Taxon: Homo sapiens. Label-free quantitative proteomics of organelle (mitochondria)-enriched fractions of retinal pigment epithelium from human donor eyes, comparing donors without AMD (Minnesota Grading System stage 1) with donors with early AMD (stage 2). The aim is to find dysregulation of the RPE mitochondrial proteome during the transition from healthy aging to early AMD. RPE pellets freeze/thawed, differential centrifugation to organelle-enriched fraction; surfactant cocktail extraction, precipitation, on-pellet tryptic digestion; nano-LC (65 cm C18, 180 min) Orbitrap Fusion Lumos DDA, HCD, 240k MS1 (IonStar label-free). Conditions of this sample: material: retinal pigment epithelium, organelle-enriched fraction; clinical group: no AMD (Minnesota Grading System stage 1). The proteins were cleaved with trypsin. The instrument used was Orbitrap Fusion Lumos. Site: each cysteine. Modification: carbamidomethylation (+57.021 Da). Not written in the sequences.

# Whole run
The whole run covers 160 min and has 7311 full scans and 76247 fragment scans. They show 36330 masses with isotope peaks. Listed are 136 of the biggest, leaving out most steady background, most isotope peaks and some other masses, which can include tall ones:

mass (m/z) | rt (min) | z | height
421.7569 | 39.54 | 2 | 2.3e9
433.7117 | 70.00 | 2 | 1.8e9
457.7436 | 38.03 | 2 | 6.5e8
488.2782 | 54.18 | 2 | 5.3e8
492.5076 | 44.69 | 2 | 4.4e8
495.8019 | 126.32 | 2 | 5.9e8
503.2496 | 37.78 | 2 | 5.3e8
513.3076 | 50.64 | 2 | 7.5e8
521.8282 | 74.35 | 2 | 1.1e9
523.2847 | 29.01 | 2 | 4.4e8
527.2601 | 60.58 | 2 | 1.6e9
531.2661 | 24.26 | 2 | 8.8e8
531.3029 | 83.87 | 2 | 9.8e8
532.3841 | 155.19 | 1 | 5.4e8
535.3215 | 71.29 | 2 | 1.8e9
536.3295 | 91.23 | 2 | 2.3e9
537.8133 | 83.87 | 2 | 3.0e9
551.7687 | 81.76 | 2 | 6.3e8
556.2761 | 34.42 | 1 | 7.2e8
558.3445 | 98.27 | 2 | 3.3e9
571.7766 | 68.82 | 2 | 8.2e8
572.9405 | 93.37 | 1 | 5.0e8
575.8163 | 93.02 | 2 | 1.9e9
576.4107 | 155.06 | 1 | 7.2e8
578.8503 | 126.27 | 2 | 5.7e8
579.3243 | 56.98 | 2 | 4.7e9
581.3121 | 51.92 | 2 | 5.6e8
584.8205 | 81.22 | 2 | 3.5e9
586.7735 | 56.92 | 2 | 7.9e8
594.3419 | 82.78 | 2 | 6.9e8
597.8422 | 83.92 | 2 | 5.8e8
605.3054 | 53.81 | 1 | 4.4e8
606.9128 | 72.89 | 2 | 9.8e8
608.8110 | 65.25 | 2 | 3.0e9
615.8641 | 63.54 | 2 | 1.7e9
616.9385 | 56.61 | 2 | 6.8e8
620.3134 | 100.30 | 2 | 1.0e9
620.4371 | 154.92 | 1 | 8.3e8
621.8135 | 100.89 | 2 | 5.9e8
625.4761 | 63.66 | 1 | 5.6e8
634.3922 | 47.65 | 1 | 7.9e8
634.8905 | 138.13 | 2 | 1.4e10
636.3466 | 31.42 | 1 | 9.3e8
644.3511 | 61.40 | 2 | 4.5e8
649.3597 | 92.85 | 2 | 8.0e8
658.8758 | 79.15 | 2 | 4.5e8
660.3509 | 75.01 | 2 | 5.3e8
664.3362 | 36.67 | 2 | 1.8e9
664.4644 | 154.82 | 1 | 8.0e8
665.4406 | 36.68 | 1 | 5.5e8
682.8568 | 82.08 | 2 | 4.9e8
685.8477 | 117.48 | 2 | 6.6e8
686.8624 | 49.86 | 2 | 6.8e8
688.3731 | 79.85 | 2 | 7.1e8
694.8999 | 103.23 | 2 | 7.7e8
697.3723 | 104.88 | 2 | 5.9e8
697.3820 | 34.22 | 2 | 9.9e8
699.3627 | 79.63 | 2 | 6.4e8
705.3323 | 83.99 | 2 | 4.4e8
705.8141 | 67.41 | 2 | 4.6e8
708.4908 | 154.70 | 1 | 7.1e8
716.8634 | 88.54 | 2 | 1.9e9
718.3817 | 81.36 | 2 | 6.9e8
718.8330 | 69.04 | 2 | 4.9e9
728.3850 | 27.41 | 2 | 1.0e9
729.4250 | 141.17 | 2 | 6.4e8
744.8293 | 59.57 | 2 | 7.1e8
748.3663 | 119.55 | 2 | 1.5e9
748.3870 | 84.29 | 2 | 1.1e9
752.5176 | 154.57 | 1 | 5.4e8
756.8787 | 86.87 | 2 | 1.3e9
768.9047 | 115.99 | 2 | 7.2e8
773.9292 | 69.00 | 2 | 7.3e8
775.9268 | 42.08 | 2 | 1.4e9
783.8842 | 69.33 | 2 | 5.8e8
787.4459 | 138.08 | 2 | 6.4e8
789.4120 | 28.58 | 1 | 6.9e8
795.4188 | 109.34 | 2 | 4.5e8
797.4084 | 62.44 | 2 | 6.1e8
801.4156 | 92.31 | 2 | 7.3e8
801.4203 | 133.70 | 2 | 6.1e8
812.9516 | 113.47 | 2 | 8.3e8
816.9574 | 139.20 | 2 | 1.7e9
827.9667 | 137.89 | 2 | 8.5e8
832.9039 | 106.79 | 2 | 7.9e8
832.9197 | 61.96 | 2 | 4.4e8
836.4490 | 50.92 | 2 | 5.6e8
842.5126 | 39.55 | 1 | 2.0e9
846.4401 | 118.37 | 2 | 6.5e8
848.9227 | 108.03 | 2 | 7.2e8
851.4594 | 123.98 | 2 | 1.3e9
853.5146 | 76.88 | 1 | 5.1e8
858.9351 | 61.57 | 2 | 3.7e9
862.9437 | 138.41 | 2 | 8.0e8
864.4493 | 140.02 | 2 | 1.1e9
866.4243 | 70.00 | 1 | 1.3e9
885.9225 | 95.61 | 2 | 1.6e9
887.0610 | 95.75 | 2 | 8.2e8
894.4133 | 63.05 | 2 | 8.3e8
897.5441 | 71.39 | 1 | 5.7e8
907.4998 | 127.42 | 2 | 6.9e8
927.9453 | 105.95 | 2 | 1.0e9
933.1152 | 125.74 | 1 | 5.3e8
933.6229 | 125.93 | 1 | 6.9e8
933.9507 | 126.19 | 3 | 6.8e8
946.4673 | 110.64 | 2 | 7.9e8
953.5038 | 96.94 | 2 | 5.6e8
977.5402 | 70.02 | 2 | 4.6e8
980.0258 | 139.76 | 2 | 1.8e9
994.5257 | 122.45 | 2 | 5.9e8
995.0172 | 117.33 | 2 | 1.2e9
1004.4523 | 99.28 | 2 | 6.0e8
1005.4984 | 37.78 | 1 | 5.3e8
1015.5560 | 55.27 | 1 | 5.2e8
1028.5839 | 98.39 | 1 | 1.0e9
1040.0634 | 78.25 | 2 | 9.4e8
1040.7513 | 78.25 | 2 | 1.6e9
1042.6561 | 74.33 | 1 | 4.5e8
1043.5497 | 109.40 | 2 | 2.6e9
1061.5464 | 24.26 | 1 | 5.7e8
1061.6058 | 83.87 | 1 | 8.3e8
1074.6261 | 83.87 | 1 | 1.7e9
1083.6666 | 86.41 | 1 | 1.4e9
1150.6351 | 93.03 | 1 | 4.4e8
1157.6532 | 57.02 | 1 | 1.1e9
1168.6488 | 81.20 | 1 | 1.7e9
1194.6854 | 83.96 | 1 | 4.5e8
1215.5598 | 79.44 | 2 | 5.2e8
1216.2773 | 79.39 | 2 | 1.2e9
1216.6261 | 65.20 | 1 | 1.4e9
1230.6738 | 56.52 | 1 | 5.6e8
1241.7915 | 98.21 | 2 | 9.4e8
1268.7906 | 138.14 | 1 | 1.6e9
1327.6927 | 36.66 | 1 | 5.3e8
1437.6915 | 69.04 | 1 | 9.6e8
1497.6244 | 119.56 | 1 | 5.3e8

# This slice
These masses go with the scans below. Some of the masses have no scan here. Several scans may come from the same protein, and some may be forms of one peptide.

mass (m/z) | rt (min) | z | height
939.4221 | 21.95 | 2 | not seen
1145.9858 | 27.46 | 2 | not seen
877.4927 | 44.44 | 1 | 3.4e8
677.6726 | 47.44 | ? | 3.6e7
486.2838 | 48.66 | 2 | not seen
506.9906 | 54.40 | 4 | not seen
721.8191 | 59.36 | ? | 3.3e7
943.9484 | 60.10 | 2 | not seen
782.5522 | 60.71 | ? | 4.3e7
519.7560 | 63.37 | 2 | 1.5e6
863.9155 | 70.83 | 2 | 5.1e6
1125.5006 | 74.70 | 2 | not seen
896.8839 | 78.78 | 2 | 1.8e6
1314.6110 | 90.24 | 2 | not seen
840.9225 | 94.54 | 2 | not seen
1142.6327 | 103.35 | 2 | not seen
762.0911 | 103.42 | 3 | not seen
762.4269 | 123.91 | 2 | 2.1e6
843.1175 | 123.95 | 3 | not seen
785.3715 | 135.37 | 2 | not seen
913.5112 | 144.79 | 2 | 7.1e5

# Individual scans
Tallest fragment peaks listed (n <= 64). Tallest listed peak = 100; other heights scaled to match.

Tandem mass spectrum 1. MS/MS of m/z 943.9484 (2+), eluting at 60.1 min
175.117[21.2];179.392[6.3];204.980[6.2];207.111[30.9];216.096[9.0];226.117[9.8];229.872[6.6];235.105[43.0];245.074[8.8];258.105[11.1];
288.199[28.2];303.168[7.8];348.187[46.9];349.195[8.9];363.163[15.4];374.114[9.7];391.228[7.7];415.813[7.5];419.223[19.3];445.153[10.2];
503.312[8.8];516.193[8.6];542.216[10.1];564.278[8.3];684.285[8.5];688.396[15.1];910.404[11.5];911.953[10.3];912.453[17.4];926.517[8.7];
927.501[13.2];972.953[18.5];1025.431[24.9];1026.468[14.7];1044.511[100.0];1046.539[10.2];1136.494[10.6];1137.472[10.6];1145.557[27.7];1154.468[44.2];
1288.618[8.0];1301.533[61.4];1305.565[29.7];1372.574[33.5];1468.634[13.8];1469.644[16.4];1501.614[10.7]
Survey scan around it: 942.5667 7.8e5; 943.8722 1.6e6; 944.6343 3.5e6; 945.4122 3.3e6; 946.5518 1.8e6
Explained peaks: 207.111: a2, 235.105: b2, 348.187: b3, 391.228: a4, 419.223: b4, 503.312: y5, 542.216: internal PGSDGQ, 564.278: b5-H2O, 688.396: y7, 1044.511: y11, 1145.557: y12, 1468.634: y14, 1469.644: y14 M+1
Ranking:
1) AYLAYCTPGSDGQAATLK - 90%
Protein: Protein mono-ADP-ribosyltransferase PARP12 (PARP12, Q9H0J9)

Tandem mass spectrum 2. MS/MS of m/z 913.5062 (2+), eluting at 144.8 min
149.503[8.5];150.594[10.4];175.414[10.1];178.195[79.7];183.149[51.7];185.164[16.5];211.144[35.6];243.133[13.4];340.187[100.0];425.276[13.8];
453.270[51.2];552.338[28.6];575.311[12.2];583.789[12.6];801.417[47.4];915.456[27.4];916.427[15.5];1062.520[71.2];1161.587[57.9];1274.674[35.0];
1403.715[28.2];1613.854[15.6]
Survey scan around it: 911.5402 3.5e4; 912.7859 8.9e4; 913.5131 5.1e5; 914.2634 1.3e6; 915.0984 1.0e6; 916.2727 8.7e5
Explained peaks: 183.149: internal PL-CO, 185.164: a2, 211.144: internal PL, 243.133: internal LE, 340.187: internal PLE, 453.270: internal PLEI, 552.338: b5, 575.311: y4, 801.417: y6, 915.456: y7, 1062.520: y8, 1161.587: y9, 1274.674: y10, 1403.715: y11, 1613.854: y13
Ranking:
1) LVPLEIVFNPEEWIK - 99%
Protein: Protein O-mannosyl-transferase TMEM260 (TMEM260, Q9NX78)

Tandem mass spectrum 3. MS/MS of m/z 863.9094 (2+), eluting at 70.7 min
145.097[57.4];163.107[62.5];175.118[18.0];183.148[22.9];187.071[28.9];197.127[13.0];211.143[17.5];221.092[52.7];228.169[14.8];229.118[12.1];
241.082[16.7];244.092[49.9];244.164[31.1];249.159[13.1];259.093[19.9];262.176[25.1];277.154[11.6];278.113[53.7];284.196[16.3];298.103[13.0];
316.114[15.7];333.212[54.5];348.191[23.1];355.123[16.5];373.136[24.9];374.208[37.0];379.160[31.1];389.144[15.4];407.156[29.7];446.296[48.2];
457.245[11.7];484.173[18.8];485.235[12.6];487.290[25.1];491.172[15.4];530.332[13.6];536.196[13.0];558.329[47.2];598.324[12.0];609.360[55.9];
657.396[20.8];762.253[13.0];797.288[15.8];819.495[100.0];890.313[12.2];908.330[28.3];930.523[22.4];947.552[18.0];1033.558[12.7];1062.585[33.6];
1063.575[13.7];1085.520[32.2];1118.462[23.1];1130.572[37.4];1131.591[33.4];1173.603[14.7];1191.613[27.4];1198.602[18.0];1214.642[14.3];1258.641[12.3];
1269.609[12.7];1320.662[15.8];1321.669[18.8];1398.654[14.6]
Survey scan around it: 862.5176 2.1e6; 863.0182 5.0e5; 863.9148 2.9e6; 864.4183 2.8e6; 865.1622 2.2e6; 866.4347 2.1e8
Explained peaks: nothing assigned
Ranking: unknown

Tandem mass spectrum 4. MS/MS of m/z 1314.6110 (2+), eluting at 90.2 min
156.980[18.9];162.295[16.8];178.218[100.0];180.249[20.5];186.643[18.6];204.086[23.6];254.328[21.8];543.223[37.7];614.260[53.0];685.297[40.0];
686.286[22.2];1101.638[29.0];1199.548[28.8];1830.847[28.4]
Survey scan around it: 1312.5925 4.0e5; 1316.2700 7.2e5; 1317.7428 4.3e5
Explained peaks: 543.223: b5, 614.260: b6, 685.297: b7, 1830.847: y17
Ranking:
1) CSLQ(-nh3)AAAILDANDAHQTETSSSQVK - 35%
Protein: Signal recognition particle subunit SRP68 (SRP68, Q9UHB9), if the peptide is right

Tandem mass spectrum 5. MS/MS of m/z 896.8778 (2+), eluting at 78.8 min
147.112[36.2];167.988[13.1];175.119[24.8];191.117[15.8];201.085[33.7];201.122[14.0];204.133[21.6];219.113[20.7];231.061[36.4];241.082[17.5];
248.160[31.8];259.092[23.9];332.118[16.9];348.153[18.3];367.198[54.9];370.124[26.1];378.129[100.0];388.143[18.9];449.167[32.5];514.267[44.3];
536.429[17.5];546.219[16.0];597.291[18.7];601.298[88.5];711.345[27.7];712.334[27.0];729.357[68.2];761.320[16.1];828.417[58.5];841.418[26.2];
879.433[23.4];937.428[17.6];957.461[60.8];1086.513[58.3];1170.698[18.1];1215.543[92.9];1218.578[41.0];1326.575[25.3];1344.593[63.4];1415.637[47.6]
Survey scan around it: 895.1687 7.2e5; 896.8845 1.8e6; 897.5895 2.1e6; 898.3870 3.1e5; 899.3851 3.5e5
Explained peaks: 147.112: y1, 191.117: internal FA-CO, 201.085: internal AE, 219.113: internal FA, 231.061: b2, 241.082: internal EE-H2O, 259.092: internal EE, 348.153: internal FAE, 367.198: y3, 378.129: b3, 449.167: b4, 514.267: y4, 601.298: y5, 711.345: y6-H2O, 712.334: y6-NH3, 729.357: y6, 828.417: y7, 957.461: y8, 1086.513: y9, 1215.543: y10, 1326.575: y11-H2O, 1344.593: y11, 1415.637: y12
Ranking:
1) DDFAEEEEVQSFGYK - 99%
Protein: Collectin-12 (COLEC12, Q5KU26)

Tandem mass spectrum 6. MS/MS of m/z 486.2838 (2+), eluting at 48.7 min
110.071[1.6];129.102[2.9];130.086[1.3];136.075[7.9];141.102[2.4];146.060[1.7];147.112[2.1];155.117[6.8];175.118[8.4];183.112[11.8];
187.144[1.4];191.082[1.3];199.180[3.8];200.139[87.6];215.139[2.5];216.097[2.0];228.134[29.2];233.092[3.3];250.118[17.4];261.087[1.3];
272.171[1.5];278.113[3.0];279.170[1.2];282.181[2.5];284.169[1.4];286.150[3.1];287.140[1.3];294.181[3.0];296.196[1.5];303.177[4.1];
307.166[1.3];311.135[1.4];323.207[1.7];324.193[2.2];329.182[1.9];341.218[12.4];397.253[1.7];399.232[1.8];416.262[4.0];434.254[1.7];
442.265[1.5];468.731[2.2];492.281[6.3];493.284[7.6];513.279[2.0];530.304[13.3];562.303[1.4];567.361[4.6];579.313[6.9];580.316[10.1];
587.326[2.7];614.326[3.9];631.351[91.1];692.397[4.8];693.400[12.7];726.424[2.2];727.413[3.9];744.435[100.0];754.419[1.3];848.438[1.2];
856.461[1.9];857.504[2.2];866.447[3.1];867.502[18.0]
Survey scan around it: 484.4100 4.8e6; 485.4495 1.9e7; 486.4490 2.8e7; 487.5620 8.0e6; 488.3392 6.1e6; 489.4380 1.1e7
Explained peaks: 175.118: y1, 187.144: internal IT-CO, 200.139: a2, 215.139: internal IT, 216.097: internal TN, 228.134: b2, 286.150: y2-NH3, 303.177: y2, 323.207: b3-H2O, 324.193: b3-NH3, 329.182: internal ITN, 341.218: b3, 399.232: y3-NH3, 416.262: y3, 442.265: b4, 513.279: y4-NH3, 530.304: y4, 614.326: y5-NH3, 631.351: y5, 726.424: y6-H2O, 727.413: y6-NH3, 744.435: y6
Ranking:
1) NLITNLQR - 99%
Protein: Collectin-12 (COLEC12, Q5KU26)

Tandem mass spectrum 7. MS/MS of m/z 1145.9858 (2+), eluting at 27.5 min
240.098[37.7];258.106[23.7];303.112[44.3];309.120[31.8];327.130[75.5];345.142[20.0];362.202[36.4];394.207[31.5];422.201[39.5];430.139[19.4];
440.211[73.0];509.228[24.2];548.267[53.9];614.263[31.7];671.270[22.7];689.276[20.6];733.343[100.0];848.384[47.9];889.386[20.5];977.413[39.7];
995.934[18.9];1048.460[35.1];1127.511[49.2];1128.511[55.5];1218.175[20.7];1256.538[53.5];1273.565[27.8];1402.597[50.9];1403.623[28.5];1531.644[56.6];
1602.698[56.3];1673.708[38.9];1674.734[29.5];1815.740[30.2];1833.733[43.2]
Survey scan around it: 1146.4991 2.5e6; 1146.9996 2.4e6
Explained peaks: 240.098: b2-H2O, 258.106: b2, 303.112: internal CAA, 327.130: b3-H2O, 345.142: b3, 362.202: y3, 440.211: b4-H2O, 548.267: y5, 671.270: b6-H2O, 733.343: y7, 848.384: y8, 889.386: b8, 977.413: y9, 1048.460: y10, 1127.511: y11-H2O, 1128.511: y11-H2O M+1, 1256.538: y12-NH3, 1273.565: y12, 1402.597: y13, 1531.644: y14, 1602.698: y15, 1673.708: y16, 1815.740: y17-H2O, 1833.733: y17
Ranking:
1) EQSICAAEEQPAEDGQGETNK - 99%
Protein: Translocation protein SEC63 homolog (SEC63, Q9UGP8)

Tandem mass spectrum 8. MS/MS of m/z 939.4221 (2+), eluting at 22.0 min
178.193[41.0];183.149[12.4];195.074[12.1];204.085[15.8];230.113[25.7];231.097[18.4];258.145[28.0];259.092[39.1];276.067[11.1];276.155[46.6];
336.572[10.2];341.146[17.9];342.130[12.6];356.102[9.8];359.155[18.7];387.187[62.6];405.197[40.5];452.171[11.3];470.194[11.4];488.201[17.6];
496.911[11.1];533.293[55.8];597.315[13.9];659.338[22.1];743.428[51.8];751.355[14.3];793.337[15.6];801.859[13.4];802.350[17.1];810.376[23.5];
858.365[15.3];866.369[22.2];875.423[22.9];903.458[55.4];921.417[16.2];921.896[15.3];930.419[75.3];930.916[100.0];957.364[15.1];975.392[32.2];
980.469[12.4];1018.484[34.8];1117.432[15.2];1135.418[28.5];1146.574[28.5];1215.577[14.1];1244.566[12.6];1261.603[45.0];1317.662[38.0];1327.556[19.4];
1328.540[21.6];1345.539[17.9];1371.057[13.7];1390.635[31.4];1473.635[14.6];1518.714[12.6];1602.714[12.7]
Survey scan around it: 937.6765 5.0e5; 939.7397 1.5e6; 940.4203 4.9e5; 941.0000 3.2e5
Explained peaks: 230.113: internal TQ, 231.097: a2, 258.145: y2-H2O, 259.092: b2, 276.067: internal DC, 276.155: y2, 341.146: internal ETQ-H2O, 342.130: b3-H2O, 359.155: internal ETQ, 387.187: y3-H2O, 405.197: y3, 470.194: b4-H2O, 488.201: b4, 533.293: y4, 743.428: y6, 751.355: y12-NH3 2+, 793.337: b13-NH3 2+, 801.859: b13 2+, 810.376: y13 2+, 866.369: b14 2+, 903.458: y7, 930.419: precursor-H2O 2+, 930.916: precursor-NH3 2+, 957.364: b8-H2O, 975.392: b8, 1018.484: y8, 1117.432: b9-H2O, 1135.418: b9, 1146.574: y9, 1244.566: y10-NH3, 1261.603: y10, 1327.556: b11-H2O, 1328.540: b11-NH3, 1345.539: b11, 1390.635: y11, 1473.635: b12, 1518.714: y12, 1602.714: b13
Ranking:
1) EETQEDKDCPIKEEK - 99%
Protein: Tyrosine-protein phosphatase non-receptor type 1 (PTPN1, P18031)

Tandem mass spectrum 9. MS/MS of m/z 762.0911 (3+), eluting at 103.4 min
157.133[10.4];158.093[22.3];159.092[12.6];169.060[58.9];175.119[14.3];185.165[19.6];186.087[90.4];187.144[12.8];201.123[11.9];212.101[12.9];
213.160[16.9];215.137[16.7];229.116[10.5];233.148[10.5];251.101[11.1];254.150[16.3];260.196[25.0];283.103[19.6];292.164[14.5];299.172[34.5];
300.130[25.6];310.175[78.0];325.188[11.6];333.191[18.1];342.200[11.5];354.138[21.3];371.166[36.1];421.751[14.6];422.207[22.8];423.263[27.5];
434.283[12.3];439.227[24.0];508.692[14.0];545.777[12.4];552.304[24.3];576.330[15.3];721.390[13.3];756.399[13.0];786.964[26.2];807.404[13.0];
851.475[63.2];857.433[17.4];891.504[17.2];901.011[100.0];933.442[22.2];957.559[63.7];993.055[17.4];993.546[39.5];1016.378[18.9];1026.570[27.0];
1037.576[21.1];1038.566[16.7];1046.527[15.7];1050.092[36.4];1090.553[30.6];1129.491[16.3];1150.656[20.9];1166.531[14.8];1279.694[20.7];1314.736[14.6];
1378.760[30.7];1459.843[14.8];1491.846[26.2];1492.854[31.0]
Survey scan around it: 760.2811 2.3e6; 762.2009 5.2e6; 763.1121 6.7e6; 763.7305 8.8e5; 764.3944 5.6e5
Explained peaks: 158.093: a2, 169.060: b2-NH3, 185.165: internal LV-CO, 186.087: b2, 201.123: internal VE-CO, 213.160: internal LV, 229.116: internal VE, 283.103: b3-NH3, 292.164: y2-H2O, 299.172: internal NAL, 300.130: b3, 310.175: y2, 333.191: y5 2+, 342.200: internal LVE, 354.138: b4-NH3, 371.166: b4, 423.263: y3, 552.304: y4, 786.964: y13 2+, 851.475: y14 2+, 901.011: y15 2+, 957.559: y16 2+, 1050.092: y18 2+, 1314.736: y11-NH3, 1459.843: y12
Ranking:
1) GQNALVELQTQRPIALELYK - 99%
Protein: HBS1-like protein (HBS1L, Q9Y450)

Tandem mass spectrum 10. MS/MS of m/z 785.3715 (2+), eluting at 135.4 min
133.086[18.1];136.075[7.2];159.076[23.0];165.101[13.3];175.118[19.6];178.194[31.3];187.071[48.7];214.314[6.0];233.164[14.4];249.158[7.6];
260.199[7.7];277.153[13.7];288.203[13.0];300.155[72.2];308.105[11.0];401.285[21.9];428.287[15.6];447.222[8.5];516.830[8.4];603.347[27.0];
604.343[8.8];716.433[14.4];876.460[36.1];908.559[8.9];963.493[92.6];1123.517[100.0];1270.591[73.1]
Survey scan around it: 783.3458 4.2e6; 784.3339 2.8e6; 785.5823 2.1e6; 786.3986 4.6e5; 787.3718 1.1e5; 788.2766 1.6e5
Explained peaks: 159.076: a2, 175.118: y1, 187.071: b2, 288.203: y2, 300.155: b3, 308.105: internal FC, 401.285: y3, 447.222: b4, 603.347: y5, 716.433: y6, 876.460: y7, 963.493: y8, 1123.517: y9, 1270.591: y10
Ranking:
1) DALFCSCLSDILR - 99%
Protein: Rho-related BTB domain-containing protein 3 (RHOBTB3, O94955)

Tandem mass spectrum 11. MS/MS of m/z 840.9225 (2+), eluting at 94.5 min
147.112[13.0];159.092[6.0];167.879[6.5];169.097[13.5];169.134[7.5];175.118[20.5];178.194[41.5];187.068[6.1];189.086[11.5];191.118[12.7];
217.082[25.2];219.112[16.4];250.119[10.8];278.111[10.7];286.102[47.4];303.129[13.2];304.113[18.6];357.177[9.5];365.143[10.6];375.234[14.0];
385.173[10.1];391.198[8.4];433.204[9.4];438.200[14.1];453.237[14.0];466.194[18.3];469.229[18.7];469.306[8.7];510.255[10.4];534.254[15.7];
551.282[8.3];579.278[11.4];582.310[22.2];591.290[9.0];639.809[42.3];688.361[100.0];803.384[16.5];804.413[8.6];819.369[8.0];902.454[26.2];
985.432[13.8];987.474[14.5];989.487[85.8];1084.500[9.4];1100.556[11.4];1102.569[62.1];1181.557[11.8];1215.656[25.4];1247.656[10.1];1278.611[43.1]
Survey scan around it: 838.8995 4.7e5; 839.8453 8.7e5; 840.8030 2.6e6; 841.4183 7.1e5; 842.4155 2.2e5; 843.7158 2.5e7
Explained peaks: 175.118: y1, 189.086: b2, 217.082: internal TD, 250.119: internal NY-CO, 278.111: internal NY, 286.102: b3-NH3, 303.129: b3, 365.143: internal SNY, 375.234: y3, 391.198: internal NYL, 438.200: a4, 466.194: b4, 551.282: a5, 579.278: b5, 688.361: y6, 803.384: y7, 902.454: y8, 989.487: y9, 1102.569: y10, 1215.656: y11
Ranking:
1) TSNYLISVDPTDLSR - 99%
Protein: Tubby protein homolog (TUB, P50607)

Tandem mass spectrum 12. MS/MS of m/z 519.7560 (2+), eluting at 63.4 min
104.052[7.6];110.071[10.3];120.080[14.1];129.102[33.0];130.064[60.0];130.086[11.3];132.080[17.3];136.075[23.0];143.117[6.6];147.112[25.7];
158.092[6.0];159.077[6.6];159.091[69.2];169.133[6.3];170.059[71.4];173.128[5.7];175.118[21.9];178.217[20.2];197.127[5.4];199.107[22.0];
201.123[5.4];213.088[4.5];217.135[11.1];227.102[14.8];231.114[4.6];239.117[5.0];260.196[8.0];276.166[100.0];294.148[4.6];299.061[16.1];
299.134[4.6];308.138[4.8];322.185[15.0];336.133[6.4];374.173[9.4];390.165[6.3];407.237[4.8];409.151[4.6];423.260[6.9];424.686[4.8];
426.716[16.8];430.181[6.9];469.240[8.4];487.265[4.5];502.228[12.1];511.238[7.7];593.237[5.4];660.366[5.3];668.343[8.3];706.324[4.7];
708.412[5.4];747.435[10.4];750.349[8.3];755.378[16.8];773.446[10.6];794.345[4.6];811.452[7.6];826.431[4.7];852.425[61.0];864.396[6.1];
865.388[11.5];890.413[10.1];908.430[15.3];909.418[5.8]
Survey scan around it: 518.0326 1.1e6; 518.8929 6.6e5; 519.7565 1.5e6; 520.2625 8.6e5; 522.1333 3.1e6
Explained peaks: 104.052: imm(M), 129.102: y1-H2O, 130.086: y1-NH3, 136.075: imm(Y), 147.112: y1, 159.091: imm(W), 260.196: y2, 299.134: internal PSN, 409.151: internal NMY, 423.260: y3, 426.716: y7 2+, 511.238: precursor-NH3 2+, 593.237: internal PSNMY, 668.343: y5, 706.324: internal PSNMYL, 755.378: y6, 852.425: y7
Ranking:
1) WPSNMYLK - 99%
Protein: Rho-related BTB domain-containing protein 3 (RHOBTB3, O94955)

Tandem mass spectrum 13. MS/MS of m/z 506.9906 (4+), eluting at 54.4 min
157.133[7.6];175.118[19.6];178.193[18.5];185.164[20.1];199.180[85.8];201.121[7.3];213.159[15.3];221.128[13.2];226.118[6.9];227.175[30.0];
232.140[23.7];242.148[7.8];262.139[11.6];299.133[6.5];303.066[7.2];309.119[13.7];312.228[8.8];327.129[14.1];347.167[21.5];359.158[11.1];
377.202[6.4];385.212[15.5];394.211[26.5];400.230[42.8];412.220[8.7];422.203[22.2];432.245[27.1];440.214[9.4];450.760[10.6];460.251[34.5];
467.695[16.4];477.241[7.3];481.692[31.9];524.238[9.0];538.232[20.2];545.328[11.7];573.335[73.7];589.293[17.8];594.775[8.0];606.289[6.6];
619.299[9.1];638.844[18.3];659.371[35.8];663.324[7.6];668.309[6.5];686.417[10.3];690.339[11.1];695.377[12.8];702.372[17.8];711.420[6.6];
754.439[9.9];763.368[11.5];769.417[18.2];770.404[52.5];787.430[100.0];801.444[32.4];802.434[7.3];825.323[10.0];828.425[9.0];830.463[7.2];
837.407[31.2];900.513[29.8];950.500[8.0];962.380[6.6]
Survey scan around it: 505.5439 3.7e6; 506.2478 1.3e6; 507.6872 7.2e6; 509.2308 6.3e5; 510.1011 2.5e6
Explained peaks: 359.158: b9 3+, 377.202: y3, 481.692: b8 2+, 538.232: b9 2+, 594.775: b10 2+, 619.299: y5, 668.309: b11 2+, 690.339: y6, 825.323: b7, 837.407: y7, 950.500: y8, 962.380: b8
Ranking:
1) PDDHTVCHLLFANQTEK - 90%
Protein: NADH-cytochrome b5 reductase 3 (CYB5R3, P00387)

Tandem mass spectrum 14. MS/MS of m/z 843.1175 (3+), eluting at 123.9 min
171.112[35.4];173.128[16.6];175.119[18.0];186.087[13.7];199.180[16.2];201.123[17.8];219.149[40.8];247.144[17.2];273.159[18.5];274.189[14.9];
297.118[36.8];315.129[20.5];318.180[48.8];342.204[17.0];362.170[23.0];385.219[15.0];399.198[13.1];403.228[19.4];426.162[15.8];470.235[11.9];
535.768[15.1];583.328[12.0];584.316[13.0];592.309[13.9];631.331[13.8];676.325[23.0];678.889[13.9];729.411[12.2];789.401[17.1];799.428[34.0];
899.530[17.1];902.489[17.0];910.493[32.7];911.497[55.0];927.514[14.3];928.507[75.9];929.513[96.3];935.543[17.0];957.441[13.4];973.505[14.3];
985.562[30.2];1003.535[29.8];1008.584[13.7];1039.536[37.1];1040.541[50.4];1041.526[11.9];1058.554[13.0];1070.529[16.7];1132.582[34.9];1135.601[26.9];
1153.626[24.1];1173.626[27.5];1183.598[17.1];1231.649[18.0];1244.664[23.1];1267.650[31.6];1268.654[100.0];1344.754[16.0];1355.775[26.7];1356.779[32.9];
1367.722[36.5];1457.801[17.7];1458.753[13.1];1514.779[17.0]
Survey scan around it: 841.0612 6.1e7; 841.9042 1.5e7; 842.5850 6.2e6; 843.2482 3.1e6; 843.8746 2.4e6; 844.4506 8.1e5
Explained peaks: 171.112: b2, 175.119: y1, 186.087: internal GAG, 535.768: b11 2+, 592.309: b12 2+, 676.325: y5, 729.411: y12 2+, 789.401: y6, 902.489: y7, 957.441: b10, 1003.535: y8, 1039.536: b20-H2O 2+, 1070.529: b11, 1132.582: y9, 1183.598: b12, 1231.649: y10, 1457.801: y12
Ranking:
1) VAESCKPGAGLLLVETLLDEEKR - 99%
Protein: Probable bifunctional dTTP/UTP pyrophosphatase/methyltransferase protein (ASMTL, O95671)

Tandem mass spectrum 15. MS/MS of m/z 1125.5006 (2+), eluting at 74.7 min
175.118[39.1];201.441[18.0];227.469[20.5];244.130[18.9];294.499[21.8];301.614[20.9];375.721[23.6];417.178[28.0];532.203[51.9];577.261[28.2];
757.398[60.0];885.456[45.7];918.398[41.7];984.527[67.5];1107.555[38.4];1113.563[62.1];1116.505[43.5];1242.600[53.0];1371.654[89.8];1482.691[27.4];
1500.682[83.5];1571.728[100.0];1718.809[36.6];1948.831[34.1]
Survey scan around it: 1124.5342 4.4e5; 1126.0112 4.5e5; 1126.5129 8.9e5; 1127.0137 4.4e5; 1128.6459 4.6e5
Explained peaks: 175.118: y1, 244.130: internal KD, 417.178: b3, 532.203: b4, 757.398: y6, 885.456: y7, 984.527: y8, 1113.563: y9, 1116.505: precursor-H2O 2+, 1242.600: y10, 1371.654: y11, 1482.691: y12-H2O, 1500.682: y12, 1571.728: y13, 1718.809: y14, 1948.831: y16
Ranking:
1) (ac)-MKDDFAEEEEVQSFGYKR - 99%
Protein: Collectin-12 (COLEC12, Q5KU26)

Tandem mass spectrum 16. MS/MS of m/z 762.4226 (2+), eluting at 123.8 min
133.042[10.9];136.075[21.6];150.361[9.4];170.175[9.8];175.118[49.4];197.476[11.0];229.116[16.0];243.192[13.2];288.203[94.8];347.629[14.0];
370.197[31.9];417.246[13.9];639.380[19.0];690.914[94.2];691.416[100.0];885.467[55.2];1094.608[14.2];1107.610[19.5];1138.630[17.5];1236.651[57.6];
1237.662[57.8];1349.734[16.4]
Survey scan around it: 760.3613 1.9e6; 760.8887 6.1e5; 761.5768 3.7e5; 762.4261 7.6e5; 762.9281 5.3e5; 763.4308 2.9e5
Explained peaks: 175.118: y1, 229.116: a2, 288.203: y2, 370.197: b3, 417.246: y3, 639.380: b5, 690.914: y11 2+, 691.416: y11 2+ M+1, 885.467: y7, 1107.610: b9, 1236.651: b10, 1237.662: b10 M+1, 1349.734: b11
Ranking:
1) (fo)-DILLRPELEELR - 85%
Protein: NADH-cytochrome b5 reductase 3 (CYB5R3, P00387)

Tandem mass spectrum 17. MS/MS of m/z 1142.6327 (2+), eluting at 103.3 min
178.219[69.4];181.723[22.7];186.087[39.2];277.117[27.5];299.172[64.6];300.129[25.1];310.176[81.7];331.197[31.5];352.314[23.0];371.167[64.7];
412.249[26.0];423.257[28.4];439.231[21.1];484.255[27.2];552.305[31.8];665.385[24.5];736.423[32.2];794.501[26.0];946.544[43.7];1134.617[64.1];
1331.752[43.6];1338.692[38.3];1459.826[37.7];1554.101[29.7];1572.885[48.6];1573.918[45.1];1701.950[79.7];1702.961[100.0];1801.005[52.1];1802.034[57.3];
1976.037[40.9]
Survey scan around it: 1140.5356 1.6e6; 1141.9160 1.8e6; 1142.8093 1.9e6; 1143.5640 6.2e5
Same neutral mass as scan 9, in a different charge state and at about the same time. Recurring here: scan 9's b2, b3, b4, y2, y3, y4 and y12.
Explained peaks: 186.087: b2, 299.172: internal NAL, 300.129: b3, 310.176: y2, 371.167: b4, 423.257: y3, 484.255: b5, 552.305: y4, 665.385: y5, 736.423: y6, 946.544: y8, 1331.752: y11, 1338.692: b12, 1459.826: y12, 1572.885: y13, 1701.950: y14, 1702.961: y14 M+1, 1801.005: y15
Ranking:
1) GQNALVELQTQRPIALELYK - 99%
Protein: HBS1-like protein (HBS1L, Q9Y450)

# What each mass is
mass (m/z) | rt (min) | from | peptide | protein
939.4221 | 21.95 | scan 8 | EETQEDKDCPIKEEK | PTPN1
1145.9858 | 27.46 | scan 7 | EQSICAAEEQPAEDGQGETNK | SEC63
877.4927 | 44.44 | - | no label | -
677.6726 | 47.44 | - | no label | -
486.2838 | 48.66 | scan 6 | NLITNLQR | COLEC12
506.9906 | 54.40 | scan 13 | PDDHTVCHLLFANQTEK | CYB5R3
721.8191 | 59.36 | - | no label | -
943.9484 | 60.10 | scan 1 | AYLAYCTPGSDGQAATLK | PARP12
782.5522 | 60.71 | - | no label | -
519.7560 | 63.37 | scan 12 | WPSNMYLK | RHOBTB3
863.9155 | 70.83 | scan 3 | no label | -
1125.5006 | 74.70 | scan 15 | (ac)-MKDDFAEEEEVQSFGYKR | COLEC12
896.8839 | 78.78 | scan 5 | DDFAEEEEVQSFGYK | COLEC12
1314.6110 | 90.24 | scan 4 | CSLQ(-nh3)AAAILDANDAHQTETSSSQVK (only a guess) | SRP68, if the peptide is right
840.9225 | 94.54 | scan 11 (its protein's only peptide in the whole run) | TSNYLISVDPTDLSR | TUB (rests on one peptide)
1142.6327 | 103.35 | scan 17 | GQNALVELQTQRPIALELYK | HBS1L
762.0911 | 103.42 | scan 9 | GQNALVELQTQRPIALELYK | HBS1L
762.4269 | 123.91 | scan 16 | (fo)-DILLRPELEELR | CYB5R3
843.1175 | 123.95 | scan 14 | VAESCKPGAGLLLVETLLDEEKR | ASMTL
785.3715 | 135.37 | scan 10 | DALFCSCLSDILR | RHOBTB3
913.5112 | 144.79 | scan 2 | LVPLEIVFNPEEWIK | TMEM260

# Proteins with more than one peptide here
- Scans 5, 6 and 15: 3 peptides of Collectin-12 (COLEC12, Q5KU26). These scans cover residues 1-18 and 218-225 of its 742 residues.
- Scans 10 and 12: 2 peptides of Rho-related BTB domain-containing protein 3 (RHOBTB3, O94955). These scans cover residues 333-345 and 585-592 of its 611 residues.
- Scans 13 and 16: 2 peptides of NADH-cytochrome b5 reductase 3 (CYB5R3, P00387). These scans cover residues 198-226 of its 301 residues.